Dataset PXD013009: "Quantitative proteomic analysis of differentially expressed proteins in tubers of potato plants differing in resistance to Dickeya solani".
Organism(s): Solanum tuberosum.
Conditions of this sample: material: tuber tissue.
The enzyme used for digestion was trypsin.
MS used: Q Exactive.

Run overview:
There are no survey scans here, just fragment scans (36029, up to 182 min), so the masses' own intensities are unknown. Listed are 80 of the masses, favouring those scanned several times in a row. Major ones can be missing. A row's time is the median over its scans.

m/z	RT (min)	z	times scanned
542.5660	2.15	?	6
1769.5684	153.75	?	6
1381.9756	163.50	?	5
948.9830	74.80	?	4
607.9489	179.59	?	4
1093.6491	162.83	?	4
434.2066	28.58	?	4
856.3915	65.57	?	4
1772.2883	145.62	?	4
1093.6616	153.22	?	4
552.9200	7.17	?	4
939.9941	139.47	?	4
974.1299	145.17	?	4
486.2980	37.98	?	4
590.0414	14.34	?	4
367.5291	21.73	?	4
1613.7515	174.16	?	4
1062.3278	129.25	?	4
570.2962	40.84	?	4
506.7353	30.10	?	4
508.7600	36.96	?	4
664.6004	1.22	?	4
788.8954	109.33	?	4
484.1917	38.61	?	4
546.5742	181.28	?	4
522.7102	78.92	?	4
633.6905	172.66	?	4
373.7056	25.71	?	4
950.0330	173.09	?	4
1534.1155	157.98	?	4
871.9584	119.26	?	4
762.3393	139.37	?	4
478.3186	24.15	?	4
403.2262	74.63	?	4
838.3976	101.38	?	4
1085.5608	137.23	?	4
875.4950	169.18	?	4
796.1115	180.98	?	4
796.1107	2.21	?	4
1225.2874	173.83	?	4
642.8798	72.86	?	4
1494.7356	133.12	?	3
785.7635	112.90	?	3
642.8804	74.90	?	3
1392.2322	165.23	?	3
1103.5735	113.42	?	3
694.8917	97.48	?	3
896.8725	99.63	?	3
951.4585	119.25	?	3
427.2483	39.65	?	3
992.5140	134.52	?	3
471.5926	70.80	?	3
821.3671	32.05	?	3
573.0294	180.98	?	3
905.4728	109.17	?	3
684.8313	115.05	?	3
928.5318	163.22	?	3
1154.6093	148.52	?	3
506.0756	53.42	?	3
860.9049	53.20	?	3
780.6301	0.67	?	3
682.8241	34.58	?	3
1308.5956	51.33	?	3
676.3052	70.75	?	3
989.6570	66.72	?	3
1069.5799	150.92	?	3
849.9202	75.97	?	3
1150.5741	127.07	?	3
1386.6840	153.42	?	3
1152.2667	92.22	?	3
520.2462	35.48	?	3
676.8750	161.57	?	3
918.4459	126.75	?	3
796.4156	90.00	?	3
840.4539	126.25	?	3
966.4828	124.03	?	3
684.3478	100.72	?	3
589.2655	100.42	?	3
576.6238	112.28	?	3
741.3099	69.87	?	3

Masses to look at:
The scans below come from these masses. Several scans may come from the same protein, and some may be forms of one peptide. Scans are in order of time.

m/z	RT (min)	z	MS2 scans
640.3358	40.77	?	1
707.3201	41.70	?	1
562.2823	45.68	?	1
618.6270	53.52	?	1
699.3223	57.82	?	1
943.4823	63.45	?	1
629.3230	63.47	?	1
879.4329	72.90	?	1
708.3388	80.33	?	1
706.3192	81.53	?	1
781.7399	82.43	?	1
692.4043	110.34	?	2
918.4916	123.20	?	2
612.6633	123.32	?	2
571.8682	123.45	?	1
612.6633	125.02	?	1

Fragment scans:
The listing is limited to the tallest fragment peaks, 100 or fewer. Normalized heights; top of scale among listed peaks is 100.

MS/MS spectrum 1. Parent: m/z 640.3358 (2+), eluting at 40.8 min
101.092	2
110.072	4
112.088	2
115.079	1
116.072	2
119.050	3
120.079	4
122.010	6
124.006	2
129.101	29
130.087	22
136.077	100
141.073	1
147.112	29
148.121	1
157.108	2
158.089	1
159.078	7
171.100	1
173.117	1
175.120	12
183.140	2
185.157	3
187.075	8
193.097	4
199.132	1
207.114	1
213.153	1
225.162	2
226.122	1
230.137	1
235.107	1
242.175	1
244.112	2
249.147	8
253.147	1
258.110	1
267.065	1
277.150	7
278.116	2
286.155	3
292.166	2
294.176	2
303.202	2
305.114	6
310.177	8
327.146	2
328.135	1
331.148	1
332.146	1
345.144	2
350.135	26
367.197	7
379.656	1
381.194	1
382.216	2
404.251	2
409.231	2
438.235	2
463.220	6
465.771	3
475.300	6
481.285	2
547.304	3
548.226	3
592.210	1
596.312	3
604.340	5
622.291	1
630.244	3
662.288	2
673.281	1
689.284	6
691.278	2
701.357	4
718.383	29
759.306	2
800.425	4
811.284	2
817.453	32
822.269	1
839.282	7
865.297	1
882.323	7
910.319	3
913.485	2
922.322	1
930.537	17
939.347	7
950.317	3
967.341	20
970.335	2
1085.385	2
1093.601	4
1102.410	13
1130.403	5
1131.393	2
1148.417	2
Possible identities:
- DAYLVNEATKR 99%
From: Annexin (KY290_021673, A0ABQ7V277)
Labelled peaks:
- immonium R-NH3, 112.088
- immonium Y, 136.077
- y1-H2O+, 157.108
- a2+, 159.078
- y1+, 175.120
- internal AY-CO, 207.114
- internal AY, 235.107
- b3+, 350.135
- y7++, 409.231
- b4+, 463.220
- y8++, 465.771
- y4+, 475.300
- y9++, 547.304
- y5+, 604.340
- y6-NH3+, 701.357
- y6+, 718.383
- y7-NH3+, 800.425
- y7+, 817.453
- y8+, 930.537
- y9+, 1093.601

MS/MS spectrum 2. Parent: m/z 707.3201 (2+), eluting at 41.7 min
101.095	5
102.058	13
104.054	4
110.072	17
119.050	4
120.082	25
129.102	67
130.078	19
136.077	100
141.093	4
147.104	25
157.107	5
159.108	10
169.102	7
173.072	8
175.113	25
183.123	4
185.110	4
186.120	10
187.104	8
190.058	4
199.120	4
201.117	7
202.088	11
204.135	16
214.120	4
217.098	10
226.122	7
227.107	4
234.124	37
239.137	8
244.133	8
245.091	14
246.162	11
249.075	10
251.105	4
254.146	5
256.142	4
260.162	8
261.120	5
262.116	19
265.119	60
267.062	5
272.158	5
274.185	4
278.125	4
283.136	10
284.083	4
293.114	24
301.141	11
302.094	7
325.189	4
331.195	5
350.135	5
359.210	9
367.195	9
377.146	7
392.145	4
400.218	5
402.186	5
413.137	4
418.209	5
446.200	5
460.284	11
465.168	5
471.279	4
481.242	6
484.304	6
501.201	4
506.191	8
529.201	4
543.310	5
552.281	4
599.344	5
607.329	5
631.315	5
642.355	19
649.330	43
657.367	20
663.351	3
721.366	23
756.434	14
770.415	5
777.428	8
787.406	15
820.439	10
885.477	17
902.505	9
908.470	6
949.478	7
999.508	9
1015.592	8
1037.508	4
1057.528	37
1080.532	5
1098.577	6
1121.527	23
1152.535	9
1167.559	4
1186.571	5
Possible identities:
- YEGDEVNM[+15.9949]TLAR 99%
From: Annexin (KY290_021673, A0ABQ7V277)
Labelled peaks:
- immonium M, 104.054
- immonium Y, 136.077
- a2+, 265.119
- b2+, 293.114
- b3+, 350.135
- y4+, 460.284
- b4+, 465.168
- y5+, 607.329
- y6-CH4SO+, 657.367
- y6+, 721.366
- y7-CH4SO+, 756.434
- y7+, 820.439
- y8-CH4SO+, 885.477
- y8+, 949.478
- y10-CH4SO+, 1057.528
- y10+, 1121.527
- y11-CH4SO+, 1186.571

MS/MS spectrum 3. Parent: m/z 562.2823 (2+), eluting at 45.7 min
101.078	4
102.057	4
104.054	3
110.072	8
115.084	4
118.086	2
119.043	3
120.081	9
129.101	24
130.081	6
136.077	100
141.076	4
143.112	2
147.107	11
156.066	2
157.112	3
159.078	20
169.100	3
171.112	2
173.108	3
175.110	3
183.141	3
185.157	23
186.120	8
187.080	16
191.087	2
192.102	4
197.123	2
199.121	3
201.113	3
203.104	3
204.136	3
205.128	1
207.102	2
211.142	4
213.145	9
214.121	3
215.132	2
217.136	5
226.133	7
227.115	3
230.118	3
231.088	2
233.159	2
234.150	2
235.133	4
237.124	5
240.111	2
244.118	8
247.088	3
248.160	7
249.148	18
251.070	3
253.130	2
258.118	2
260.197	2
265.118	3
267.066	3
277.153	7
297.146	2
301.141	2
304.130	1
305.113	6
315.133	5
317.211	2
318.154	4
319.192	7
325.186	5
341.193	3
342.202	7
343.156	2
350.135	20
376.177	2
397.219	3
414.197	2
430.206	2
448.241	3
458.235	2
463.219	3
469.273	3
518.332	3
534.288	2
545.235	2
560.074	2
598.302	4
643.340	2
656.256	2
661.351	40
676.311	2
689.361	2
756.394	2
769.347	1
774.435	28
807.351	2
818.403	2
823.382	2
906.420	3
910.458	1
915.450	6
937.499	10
Compared with scan 1, this peptide measures about 156.11 Da lighter. Recurring here: scan 1's b3+ and b4+. Shifted by that mass: scan 1's y5+ to 448.241 (y4+ here), y7+ to 661.351 (y6+ here), y8+ to 774.435 (y7+ here), y9+ to 937.499 (y8+ here).
Possible identities:
- DAYLVNEATK 90%
From: Annexin (KY290_021673, A0ABQ7V277)
Labelled peaks:
- y1-H2O+, 129.101
- immonium Y, 136.077
- a2+, 159.078
- y2+, 248.160
- internal NEA, 315.133
- b3+, 350.135
- internal VNEA, 414.197
- y4+, 448.241
- b4+, 463.219
- y6-H2O+, 643.340
- y6+, 661.351
- y7+, 774.435
- y8+, 937.499

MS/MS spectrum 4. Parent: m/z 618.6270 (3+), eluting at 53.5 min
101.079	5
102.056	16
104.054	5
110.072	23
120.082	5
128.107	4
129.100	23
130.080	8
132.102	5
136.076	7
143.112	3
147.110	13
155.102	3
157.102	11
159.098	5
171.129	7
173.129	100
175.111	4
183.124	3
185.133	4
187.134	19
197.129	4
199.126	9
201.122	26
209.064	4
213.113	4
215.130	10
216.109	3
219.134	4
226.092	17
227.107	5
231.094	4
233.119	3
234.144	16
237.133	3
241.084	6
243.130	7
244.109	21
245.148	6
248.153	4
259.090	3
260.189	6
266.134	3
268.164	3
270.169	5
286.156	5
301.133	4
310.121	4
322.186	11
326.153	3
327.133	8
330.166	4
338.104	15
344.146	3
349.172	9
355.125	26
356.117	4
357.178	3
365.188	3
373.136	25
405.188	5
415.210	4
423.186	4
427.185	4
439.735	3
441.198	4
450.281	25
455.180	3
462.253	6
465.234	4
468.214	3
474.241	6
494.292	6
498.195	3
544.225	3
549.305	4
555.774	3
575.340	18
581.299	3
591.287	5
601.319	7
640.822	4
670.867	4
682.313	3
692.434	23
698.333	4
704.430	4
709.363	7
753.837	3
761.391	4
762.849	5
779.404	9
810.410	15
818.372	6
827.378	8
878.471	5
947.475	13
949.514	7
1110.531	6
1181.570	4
Possible identities:
- SLEEDVAYHTSGDFRK 99%
From: Annexin (KY290_021673, A0ABQ7V277)
Labelled peaks:
- immonium E, 102.056
- immonium H, 110.072
- immonium F, 120.082
- immonium Y, 136.076
- a2+, 173.129
- b2+, 201.122
- b3+, 330.166
- internal EDV, 344.146
- b4-H2O+, 441.198
- y3+, 450.281
- y8-H2O++, 465.234
- y8++, 474.241
- y9++, 555.774
- y10++, 591.287
- y11++, 640.822
- y12++, 698.333
- y6+, 709.363
- y13++, 762.849
- y7+, 810.410
- y14-H2O++, 818.372
- y14++, 827.378
- y8+, 947.475
- y9+, 1110.531
- y10+, 1181.570

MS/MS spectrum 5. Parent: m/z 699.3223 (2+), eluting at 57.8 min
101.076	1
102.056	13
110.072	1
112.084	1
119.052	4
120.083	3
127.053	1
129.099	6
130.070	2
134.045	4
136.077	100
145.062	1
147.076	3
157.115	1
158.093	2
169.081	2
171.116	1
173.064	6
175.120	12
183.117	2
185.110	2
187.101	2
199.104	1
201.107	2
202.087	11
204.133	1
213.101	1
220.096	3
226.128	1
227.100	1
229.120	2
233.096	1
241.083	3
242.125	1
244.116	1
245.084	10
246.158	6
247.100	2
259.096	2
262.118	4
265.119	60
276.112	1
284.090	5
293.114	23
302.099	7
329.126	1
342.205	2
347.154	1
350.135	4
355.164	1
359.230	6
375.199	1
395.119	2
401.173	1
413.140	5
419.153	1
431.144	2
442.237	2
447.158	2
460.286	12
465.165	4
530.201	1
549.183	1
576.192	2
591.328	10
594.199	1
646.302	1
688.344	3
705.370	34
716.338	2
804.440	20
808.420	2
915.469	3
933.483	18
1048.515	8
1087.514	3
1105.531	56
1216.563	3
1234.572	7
Relative to scan 2, this peptide measures about 16.00 Da lighter. Shared peaks include scan 2's b2+, b3+, b4+ and y4+. Shifted by that mass: scan 2's y5+ to 591.328, y6+ to 705.370, y7+ to 804.440, y8+ to 933.483, y10+ to 1105.531.
Possible identities:
- YEGDEVNMTLAR 99%
From: Annexin (KY290_021673, A0ABQ7V277)
Labelled peaks:
- immonium E, 102.056
- immonium Y, 136.077
- y1-NH3+, 158.093
- y1+, 175.120
- internal EV, 229.120
- internal MT, 233.096
- y2+, 246.158
- a2+, 265.119
- internal EGD-H2O, 284.090
- b2+, 293.114
- internal EGD, 302.099
- b3+, 350.135
- internal EGDE, 431.144
- b4-H2O+, 447.158
- y4+, 460.286
- b4+, 465.165
- b5-H2O+, 576.192
- y5+, 591.328
- b5+, 594.199
- y6-NH3+, 688.344
- y6+, 705.370
- y7+, 804.440
- y8-H2O+, 915.469
- y8+, 933.483
- y9+, 1048.515
- y10-H2O+, 1087.514
- y10+, 1105.531
- y11-H2O+, 1216.563
- y11+, 1234.572

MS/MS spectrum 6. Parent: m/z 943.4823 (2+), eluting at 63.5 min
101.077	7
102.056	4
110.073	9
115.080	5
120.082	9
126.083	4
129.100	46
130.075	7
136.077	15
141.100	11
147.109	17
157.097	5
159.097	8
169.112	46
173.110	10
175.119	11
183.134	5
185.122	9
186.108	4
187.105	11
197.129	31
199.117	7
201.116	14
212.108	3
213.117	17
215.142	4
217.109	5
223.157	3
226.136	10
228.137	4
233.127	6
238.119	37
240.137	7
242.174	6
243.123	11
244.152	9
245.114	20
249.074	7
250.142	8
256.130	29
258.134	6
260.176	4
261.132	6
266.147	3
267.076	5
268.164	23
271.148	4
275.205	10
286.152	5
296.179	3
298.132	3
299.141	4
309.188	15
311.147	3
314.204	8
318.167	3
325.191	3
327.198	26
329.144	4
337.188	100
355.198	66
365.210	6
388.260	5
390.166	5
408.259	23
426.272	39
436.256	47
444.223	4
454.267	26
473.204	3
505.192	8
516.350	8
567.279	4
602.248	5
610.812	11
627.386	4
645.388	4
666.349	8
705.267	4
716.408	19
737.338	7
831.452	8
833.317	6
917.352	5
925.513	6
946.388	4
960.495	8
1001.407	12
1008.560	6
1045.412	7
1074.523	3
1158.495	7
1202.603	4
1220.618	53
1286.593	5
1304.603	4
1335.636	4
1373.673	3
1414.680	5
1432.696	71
Possible identities:
- VPASVPDPYEDAEQLKK 99%
From: Annexin (KY290_021673, A0ABQ7V277)
Labelled peaks:
- immonium E, 102.056
- immonium Y, 136.077
- b2+, 197.129
- internal PAS-H2O, 238.119
- internal PAS, 256.130
- b3+, 268.164
- y2+, 275.205
- internal AEQ, 329.144
- b4-H2O+, 337.188
- b4+, 355.198
- internal PYE, 390.166
- a5+, 426.272
- b5-H2O+, 436.256
- b5+, 454.267
- internal PDPY, 473.204
- internal DPYE, 505.192
- y4+, 516.350
- internal PASVPD, 567.279
- internal PDPYE, 602.248
- y10++, 610.812
- y5-H2O+, 627.386
- y5+, 645.388
- b7+, 666.349
- y7+, 831.452
- y8+, 960.495
- y10-H2O+, 1202.603
- y10+, 1220.618
- y11+, 1335.636
- y12-H2O+, 1414.680
- y12+, 1432.696

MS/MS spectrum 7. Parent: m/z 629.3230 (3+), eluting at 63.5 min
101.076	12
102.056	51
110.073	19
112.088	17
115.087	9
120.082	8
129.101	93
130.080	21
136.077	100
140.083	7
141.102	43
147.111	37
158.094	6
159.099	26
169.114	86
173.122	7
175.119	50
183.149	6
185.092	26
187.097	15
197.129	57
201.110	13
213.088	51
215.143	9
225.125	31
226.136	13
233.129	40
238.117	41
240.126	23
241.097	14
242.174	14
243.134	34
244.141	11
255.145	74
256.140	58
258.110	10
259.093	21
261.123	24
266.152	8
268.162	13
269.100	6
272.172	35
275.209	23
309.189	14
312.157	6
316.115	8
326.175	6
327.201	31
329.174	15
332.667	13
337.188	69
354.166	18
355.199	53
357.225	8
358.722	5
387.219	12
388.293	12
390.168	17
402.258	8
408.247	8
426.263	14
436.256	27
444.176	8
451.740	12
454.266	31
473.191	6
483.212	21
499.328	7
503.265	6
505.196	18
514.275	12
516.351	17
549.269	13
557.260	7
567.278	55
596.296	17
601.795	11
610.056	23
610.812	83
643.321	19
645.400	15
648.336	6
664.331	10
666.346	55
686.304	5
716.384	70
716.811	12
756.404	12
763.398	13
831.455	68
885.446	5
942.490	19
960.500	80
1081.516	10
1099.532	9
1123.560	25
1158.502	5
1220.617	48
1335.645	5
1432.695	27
The same neutral mass as scan 6, in a different charge state and at about the same time. Shared peaks include scan 6's y4+, y5+, y7+, y8+, y10+, y10++, y11+ and y12+.
Possible identities:
- VPASVPDPYEDAEQLKK 98%
From: Annexin (KY290_021673, A0ABQ7V277)
Labelled peaks:
- immonium E, 102.056
- y1-H2O+, 129.101
- immonium Y, 136.077
- y1+, 147.111
- b2+, 197.129
- b3+, 268.162
- y2+, 275.209
- internal VPD, 312.157
- internal EDA, 316.115
- a4+, 327.201
- b4-H2O+, 337.188
- b4+, 355.199
- y6++, 358.722
- y3+, 388.293
- internal PYE, 390.168
- b5-H2O+, 436.256
- internal DAEQ, 444.176
- b5+, 454.266
- y4-NH3+, 499.328
- internal DPYE, 505.196
- y4+, 516.351
- internal PASVPD, 567.278
- y16+++, 596.296
- y10++, 610.812
- y5+, 645.400
- b7-H2O+, 648.336
- b7+, 666.346
- b8+, 763.398
- y7+, 831.455
- y8-H2O+, 942.490
- y8+, 960.500
- y9+, 1123.560
- y10+, 1220.617
- y11+, 1335.645
- y12+, 1432.695

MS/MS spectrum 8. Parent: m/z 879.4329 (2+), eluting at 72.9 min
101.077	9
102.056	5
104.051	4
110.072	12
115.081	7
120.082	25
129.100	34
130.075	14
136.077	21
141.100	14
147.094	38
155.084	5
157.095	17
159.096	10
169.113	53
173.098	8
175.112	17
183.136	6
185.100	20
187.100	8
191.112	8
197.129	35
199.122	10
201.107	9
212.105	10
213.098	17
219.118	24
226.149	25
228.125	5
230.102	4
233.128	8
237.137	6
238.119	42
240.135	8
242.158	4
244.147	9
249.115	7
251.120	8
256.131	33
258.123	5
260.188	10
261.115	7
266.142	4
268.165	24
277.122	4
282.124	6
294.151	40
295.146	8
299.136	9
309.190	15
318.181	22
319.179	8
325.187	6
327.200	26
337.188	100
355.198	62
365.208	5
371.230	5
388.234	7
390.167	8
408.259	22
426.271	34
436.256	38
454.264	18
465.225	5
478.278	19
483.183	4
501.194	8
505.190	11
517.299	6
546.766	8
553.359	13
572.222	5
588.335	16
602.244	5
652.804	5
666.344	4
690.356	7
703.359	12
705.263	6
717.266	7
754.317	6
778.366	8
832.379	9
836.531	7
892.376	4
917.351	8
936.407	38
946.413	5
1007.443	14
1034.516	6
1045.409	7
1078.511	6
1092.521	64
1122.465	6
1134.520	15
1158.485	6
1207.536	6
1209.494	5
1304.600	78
Relative to scan 7, the neutral mass is about 128.10 Da lighter. Shared peaks include scan 7's b2+, b3+, b4+, b5+ and b7+. Moved by the same mass, divided by the ion's charge: that scan's y5+ to 517.299 (y4+ here), y7+ to 703.359 (y6+ here), y10+ to 1092.521 (y9+ here), y10++ to 546.766 (y9++ here), y11+ to 1207.536 (y10+ here).
Possible identities:
- VPASVPDPYEDAEQLK 99%
From: Annexin (KY290_021673, A0ABQ7V277)
Labelled peaks:
- immonium E, 102.056
- immonium Y, 136.077
- b2+, 197.129
- internal PAS-H2O, 238.119
- internal PAS, 256.131
- b3+, 268.165
- a4+, 327.200
- b4-H2O+, 337.188
- b4+, 355.198
- y3-NH3+, 371.230
- internal PYE, 390.167
- a5+, 426.271
- b5-H2O+, 436.256
- b5+, 454.264
- internal DPYE, 505.190
- y4+, 517.299
- y9++, 546.766
- y5+, 588.335
- internal PDPYE, 602.244
- y11++, 652.804
- b7+, 666.344
- y6+, 703.359
- y9+, 1092.521
- y10+, 1207.536
- y11+, 1304.600

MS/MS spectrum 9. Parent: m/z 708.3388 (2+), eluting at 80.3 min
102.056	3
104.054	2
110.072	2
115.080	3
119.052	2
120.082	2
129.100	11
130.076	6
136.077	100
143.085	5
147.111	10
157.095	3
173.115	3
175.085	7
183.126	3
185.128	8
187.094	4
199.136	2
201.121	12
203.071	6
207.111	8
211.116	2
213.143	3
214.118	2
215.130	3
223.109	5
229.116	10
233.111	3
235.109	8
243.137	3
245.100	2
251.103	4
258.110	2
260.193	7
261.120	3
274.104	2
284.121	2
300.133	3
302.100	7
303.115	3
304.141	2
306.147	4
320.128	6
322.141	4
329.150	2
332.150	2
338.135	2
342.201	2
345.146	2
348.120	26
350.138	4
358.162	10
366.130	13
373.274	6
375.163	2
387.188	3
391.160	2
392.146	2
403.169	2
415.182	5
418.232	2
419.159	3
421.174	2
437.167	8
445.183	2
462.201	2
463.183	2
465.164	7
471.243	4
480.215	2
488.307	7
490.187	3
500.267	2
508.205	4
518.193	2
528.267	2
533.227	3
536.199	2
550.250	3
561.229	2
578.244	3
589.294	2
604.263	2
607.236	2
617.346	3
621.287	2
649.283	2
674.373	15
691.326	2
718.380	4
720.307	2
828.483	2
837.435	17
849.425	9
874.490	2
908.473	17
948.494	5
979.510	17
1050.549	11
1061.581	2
Possible identities:
- DSYAAAYGEDLLK 99%
From: Annexin (KY290_021673, A0ABQ7V277)
Labelled peaks:
- immonium E, 102.056
- immonium Y, 136.077
- y1+, 147.111
- internal YA-CO, 207.111
- internal AAA, 214.118
- internal SY-CO, 223.109
- internal YA, 235.109
- internal SY, 251.103
- internal GED, 302.100
- internal YAA, 306.147
- internal SYA, 322.141
- a3+, 338.135
- internal DLL, 342.201
- b3-H2O+, 348.120
- internal YGE, 350.138
- internal EDL, 358.162
- b3+, 366.130
- internal GEDL, 415.182
- b4-H2O+, 419.159
- internal AYGE, 421.174
- b4+, 437.167
- internal YGED, 465.164
- internal EDLL, 471.243
- y4+, 488.307
- b5+, 508.205
- b6-H2O+, 561.229
- y5+, 617.346
- y6+, 674.373
- y7+, 837.435
- y8+, 908.473
- y9+, 979.510
- y10+, 1050.549

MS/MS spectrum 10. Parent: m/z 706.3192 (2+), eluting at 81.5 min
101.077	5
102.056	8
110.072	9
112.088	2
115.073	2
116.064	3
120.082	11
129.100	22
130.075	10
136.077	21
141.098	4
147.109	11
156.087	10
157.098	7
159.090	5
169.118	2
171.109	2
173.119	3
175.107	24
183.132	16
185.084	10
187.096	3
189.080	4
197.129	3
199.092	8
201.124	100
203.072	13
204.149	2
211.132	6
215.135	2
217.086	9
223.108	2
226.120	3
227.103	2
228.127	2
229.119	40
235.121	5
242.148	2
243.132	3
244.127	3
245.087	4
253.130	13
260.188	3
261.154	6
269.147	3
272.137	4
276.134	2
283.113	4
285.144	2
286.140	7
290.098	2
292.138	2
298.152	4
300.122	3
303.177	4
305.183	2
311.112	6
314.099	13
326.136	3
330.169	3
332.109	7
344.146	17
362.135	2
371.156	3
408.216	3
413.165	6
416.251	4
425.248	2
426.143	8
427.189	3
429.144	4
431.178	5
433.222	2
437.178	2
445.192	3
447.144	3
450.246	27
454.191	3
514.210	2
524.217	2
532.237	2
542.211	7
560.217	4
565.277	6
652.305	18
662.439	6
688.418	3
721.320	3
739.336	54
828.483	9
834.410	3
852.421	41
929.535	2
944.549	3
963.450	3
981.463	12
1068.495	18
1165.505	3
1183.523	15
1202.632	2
Possible identities:
- DLDSELSSDFQR 99%
From: Annexin (KY290_021673, A0ABQ7V277)
Labelled peaks:
- immonium E, 102.056
- immonium R-NH3, 112.088
- immonium F, 120.082
- a2+, 201.124
- b2+, 229.119
- internal EL, 243.132
- internal FQ, 276.134
- internal SSD, 290.098
- y2+, 303.177
- internal DSE-H2O, 314.099
- b3-H2O+, 326.136
- internal DSE, 332.109
- b3+, 344.146
- b4-H2O+, 413.165
- b4+, 431.178
- y3-NH3+, 433.222
- internal LDSE, 445.192
- y3+, 450.246
- b5-H2O+, 542.211
- b5+, 560.217
- y4+, 565.277
- y5+, 652.305
- y6-H2O+, 721.320
- y6+, 739.336
- y7-H2O+, 834.410
- y7+, 852.421
- y8-H2O+, 963.450
- y8+, 981.463
- y9+, 1068.495
- y10-H2O+, 1165.505
- y10+, 1183.523

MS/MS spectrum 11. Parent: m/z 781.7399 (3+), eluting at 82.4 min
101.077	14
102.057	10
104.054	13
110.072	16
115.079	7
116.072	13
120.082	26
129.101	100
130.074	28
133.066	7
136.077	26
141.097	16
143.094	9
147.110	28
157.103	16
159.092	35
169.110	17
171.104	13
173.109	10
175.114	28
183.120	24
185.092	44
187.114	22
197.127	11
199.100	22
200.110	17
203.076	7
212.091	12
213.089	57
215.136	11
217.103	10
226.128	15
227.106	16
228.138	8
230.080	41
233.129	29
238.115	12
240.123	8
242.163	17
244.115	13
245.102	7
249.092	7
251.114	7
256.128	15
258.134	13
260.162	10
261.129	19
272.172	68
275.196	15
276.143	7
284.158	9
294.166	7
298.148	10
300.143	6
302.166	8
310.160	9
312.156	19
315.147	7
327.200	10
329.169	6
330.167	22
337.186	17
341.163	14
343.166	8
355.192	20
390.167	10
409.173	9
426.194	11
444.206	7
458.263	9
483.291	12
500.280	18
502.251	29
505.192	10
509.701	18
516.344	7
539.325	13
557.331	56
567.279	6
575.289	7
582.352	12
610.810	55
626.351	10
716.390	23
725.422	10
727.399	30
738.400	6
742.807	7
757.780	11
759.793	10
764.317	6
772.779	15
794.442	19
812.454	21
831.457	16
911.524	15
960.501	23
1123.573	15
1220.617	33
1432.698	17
Against scan 6, the neutral mass is about 457.25 Da heavier. The peaks in common include scan 6's y7+, y8+, y10+, y10++ and y12+. Shifted by that mass: that scan's b3+ to 725.422 (b7+ here), b4+ to 812.454 (b8+ here), b5+ to 911.524 (b9+ here).
Possible identities:
- [+42.0106]-SSLKVPASVPDPYEDAEQLKK 99%
From: Annexin (KY290_021673, A0ABQ7V277)
Labelled peaks:
- a1+, 102.057
- y1-H2O+, 129.101
- immonium Y, 136.077
- y1+, 147.110
- internal PAS, 256.128
- b3-H2O+, 312.156
- b3+, 330.167
- internal PYE, 390.167
- b4+, 458.263
- internal DPYE, 505.192
- b5-H2O+, 539.325
- b5+, 557.331
- internal PASVPD, 567.279
- y10++, 610.810
- b7+, 725.422
- b8-H2O+, 794.442
- b8+, 812.454
- y7+, 831.457
- b9+, 911.524
- y8+, 960.501
- y9+, 1123.573
- y10+, 1220.617
- y12+, 1432.698

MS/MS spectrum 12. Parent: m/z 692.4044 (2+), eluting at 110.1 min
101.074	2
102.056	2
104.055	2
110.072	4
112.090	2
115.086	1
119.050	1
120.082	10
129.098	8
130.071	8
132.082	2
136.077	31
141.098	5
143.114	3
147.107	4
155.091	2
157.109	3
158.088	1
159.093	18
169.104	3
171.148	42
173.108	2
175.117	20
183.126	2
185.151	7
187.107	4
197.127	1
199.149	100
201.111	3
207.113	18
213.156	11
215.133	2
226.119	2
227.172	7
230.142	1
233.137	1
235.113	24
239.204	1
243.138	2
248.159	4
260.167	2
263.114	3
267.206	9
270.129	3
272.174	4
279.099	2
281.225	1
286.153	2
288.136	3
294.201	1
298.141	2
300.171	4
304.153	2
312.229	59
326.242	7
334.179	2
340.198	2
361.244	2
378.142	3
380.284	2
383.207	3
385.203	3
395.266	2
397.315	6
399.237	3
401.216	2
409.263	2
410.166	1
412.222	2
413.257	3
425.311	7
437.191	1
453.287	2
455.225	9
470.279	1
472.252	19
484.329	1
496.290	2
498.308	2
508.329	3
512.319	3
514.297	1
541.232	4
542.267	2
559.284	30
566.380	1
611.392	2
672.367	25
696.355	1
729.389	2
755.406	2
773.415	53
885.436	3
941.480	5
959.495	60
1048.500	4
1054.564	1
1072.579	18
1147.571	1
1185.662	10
Possible identities:
- VVLLWTLSPAER 99%
From: Annexin (KY290_021673, A0ABQ7V277)
Labelled peaks:
- immonium E, 102.056
- y1-H2O+, 157.109
- immonium W, 159.093
- a2+, 171.148
- y1+, 175.117
- internal LW-CO, 272.174
- y2-H2O+, 286.153
- internal WT, 288.136
- internal PAE, 298.141
- internal LW, 300.171
- b3+, 312.229
- internal VLL, 326.242
- internal LWT-H2O, 383.207
- a4+, 397.315
- internal LWT, 401.216
- internal LLW, 413.257
- b4+, 425.311
- y4-NH3+, 455.225
- y4+, 472.252
- y5+, 559.284
- b5+, 611.392
- y6+, 672.367
- y7-H2O+, 755.406
- y7+, 773.415
- y8-H2O+, 941.480
- y8+, 959.495
- y9-H2O+, 1054.564
- y9+, 1072.579
- y10+, 1185.662

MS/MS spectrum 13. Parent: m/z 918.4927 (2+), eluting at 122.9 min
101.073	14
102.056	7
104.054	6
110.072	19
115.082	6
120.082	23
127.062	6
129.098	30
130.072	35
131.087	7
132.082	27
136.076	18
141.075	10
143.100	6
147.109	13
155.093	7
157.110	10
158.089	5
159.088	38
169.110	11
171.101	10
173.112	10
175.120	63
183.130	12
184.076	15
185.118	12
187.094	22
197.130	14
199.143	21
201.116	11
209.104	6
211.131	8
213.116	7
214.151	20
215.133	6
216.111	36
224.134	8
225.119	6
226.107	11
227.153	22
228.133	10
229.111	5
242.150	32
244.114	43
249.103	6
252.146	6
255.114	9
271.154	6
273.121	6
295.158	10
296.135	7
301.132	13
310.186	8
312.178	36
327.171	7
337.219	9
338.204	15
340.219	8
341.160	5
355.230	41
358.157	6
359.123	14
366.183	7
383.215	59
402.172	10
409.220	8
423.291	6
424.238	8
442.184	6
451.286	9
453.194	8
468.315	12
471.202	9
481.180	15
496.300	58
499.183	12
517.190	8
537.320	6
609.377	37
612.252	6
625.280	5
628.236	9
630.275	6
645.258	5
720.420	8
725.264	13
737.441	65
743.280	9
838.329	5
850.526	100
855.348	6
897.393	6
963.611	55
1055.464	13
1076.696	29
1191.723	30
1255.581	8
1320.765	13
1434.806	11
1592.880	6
Possible identities:
- GWGTNEDLIIQILAHR 99%
From: Annexin (KY290_021673, A0ABQ7V277)
Labelled peaks:
- immonium E, 102.056
- immonium H, 110.072
- y1-H2O+, 157.110
- y1+, 175.120
- internal AH, 209.104
- a2+, 216.111
- internal IQ, 242.150
- internal GTN, 273.121
- b3+, 301.132
- y2+, 312.178
- y3+, 383.215
- internal LIIQ, 468.315
- y4+, 496.300
- b6-NH3+, 628.236
- b6+, 645.258
- y6-NH3+, 720.420
- y6+, 737.441
- y7+, 850.526
- y8+, 963.611
- y9+, 1076.696
- y10+, 1191.723
- y11+, 1320.765
- y12+, 1434.806
- y14+, 1592.880

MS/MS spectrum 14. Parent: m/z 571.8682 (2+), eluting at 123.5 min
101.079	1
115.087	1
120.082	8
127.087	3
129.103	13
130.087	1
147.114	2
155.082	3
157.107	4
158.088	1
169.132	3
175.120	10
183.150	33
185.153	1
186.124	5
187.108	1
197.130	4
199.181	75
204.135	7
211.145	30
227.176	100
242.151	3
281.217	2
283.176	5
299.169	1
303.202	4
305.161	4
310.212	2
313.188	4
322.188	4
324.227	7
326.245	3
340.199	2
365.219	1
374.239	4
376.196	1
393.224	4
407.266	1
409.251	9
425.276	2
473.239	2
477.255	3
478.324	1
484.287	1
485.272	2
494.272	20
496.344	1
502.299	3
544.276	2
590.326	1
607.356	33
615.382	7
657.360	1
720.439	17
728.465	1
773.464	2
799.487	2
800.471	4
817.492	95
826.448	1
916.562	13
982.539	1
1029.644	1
Possible identities:
- LLVPLITAFR 99%
From: Annexin (KY290_021673, A0ABQ7V277)
Labelled peaks:
- immonium F, 120.082
- y1-H2O+, 157.107
- y1+, 175.120
- internal PL-CO, 183.150
- internal VP, 197.130
- a2+, 199.181
- internal PL, 211.145
- b2+, 227.176
- y2-NH3+, 305.161
- internal LVP, 310.212
- y2+, 322.188
- internal PLI, 324.227
- b3+, 326.245
- y3-NH3+, 376.196
- y3+, 393.224
- y7++, 409.251
- internal PLIT, 425.276
- y4+, 494.272
- y5-NH3+, 590.326
- y5+, 607.356
- y6+, 720.439
- y7-H2O+, 799.487
- y7-NH3+, 800.471
- y7+, 817.492
- y8+, 916.562
- y9+, 1029.644

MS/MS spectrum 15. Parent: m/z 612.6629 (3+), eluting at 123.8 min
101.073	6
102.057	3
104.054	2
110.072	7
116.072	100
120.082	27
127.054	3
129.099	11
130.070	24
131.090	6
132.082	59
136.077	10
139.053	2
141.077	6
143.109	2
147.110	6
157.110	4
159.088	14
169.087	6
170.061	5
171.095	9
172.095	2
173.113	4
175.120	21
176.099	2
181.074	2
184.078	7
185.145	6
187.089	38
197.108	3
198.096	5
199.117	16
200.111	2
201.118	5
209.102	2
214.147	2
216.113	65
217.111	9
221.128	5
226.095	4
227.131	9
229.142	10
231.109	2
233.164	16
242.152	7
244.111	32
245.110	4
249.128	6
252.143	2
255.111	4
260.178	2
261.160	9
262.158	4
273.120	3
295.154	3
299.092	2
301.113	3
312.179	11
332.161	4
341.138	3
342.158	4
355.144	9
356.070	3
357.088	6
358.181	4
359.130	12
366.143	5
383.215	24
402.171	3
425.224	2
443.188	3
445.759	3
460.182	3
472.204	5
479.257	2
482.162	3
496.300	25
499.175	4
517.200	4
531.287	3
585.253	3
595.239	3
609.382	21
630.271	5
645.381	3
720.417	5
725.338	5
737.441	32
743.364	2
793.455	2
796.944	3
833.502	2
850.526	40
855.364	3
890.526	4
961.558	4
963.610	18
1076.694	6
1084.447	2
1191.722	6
Same neutral mass as scan 13, at another charge. Recurring here: that scan's y2+, y3+, y4+, y6+, y7+, y8+, y9+ and y10+.
Possible identities:
- GWGTNEDLIIQILAHR 99%
From: Annexin (KY290_021673, A0ABQ7V277)
Labelled peaks:
- immonium H, 110.072
- y1-H2O+, 157.110
- y1+, 175.120
- a2+, 216.113
- b2-H2O+, 226.095
- b2+, 244.111
- internal GTN-H2O, 255.111
- internal GTN, 273.120
- y2-NH3+, 295.154
- y2+, 312.179
- y3+, 383.215
- internal NEDL, 472.204
- y4+, 496.300
- y5+, 609.382
- y6-NH3+, 720.417
- y6+, 737.441
- y14++, 796.944
- y7-NH3+, 833.502
- y7+, 850.526
- b8-H2O+, 855.364
- y8+, 963.610
- y9+, 1076.694
- y10+, 1191.722

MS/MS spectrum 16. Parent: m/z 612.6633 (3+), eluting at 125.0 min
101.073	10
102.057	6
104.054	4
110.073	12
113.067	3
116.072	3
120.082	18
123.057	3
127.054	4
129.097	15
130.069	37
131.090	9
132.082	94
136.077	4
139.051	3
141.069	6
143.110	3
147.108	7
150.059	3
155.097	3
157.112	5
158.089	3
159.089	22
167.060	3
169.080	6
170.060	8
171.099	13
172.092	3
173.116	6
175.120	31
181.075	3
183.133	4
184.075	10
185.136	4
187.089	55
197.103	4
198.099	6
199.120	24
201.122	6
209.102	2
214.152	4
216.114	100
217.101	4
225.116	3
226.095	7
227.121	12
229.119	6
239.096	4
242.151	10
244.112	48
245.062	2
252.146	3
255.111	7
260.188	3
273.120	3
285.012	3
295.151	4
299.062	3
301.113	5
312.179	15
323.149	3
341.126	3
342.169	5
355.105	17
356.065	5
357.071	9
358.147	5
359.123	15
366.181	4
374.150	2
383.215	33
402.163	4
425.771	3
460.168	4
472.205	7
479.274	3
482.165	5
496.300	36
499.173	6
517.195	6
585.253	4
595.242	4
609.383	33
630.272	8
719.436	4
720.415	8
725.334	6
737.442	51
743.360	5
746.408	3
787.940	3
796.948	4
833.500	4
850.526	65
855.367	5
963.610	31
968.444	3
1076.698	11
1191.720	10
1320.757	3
Same precursor as scan 15. Shared peaks include that scan's y4+, y5+, y6+, y7+, y8+, y9+, y10+ and y14++.
Possible identities:
- GWGTNEDLIIQILAHR 99%
From: Annexin (KY290_021673, A0ABQ7V277)
Labelled peaks:
- immonium E, 102.057
- immonium H, 110.073
- y1+, 175.120
- internal DL-CO, 201.122
- internal AH, 209.102
- a2+, 216.114
- b2-H2O+, 226.095
- internal DL, 229.119
- internal IQ, 242.151
- b2+, 244.112
- internal GTN-H2O, 255.111
- internal GTN, 273.120
- y2-NH3+, 295.151
- y2+, 312.179
- internal NED, 359.123
- y3+, 383.215
- internal GTNE, 402.163
- y7++, 425.771
- internal TNED, 460.168
- internal NEDL, 472.205
- y4-NH3+, 479.274
- y4+, 496.300
- y5+, 609.383
- y6-NH3+, 720.415
- y6+, 737.442
- y14-H2O++, 787.940
- y14++, 796.948
- y7-NH3+, 833.500
- y7+, 850.526
- b8-H2O+, 855.367
- y8+, 963.610
- b9-H2O+, 968.444
- y9+, 1076.698
- y10+, 1191.720
- y11+, 1320.757

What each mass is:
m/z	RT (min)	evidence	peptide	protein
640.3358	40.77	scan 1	DAYLVNEATKR	Annexin (A0ABQ7V277)
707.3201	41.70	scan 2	YEGDEVNM[+15.9949]TLAR	Annexin (A0ABQ7V277)
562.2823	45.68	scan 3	DAYLVNEATK	Annexin (A0ABQ7V277)
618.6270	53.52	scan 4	SLEEDVAYHTSGDFRK	Annexin (A0ABQ7V277)
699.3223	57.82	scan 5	YEGDEVNMTLAR	Annexin (A0ABQ7V277)
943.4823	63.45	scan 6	VPASVPDPYEDAEQLKK	Annexin (A0ABQ7V277)
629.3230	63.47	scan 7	VPASVPDPYEDAEQLKK	Annexin (A0ABQ7V277)
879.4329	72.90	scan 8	VPASVPDPYEDAEQLK	Annexin (A0ABQ7V277)
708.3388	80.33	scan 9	DSYAAAYGEDLLK	Annexin (A0ABQ7V277)
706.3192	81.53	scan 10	DLDSELSSDFQR	Annexin (A0ABQ7V277)
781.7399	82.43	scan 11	[+42.0106]-SSLKVPASVPDPYEDAEQLKK	Annexin (A0ABQ7V277)
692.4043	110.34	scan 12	VVLLWTLSPAER	Annexin (A0ABQ7V277)
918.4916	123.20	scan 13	GWGTNEDLIIQILAHR	Annexin (A0ABQ7V277)
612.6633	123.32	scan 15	GWGTNEDLIIQILAHR	Annexin (A0ABQ7V277)
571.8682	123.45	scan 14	LLVPLITAFR	Annexin (A0ABQ7V277)
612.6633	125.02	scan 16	GWGTNEDLIIQILAHR	Annexin (A0ABQ7V277)

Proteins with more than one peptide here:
- Scans 1, 2, 3, 4, 5, 6, 7, 8, 9, 10, 11, 12, 13, 14, 15 and 16: 12 peptides of Annexin (KY290_021673, A0ABQ7V277). These scans cover residues 2-22, 26-41, 51-98 and 132-169 of its 317 residues.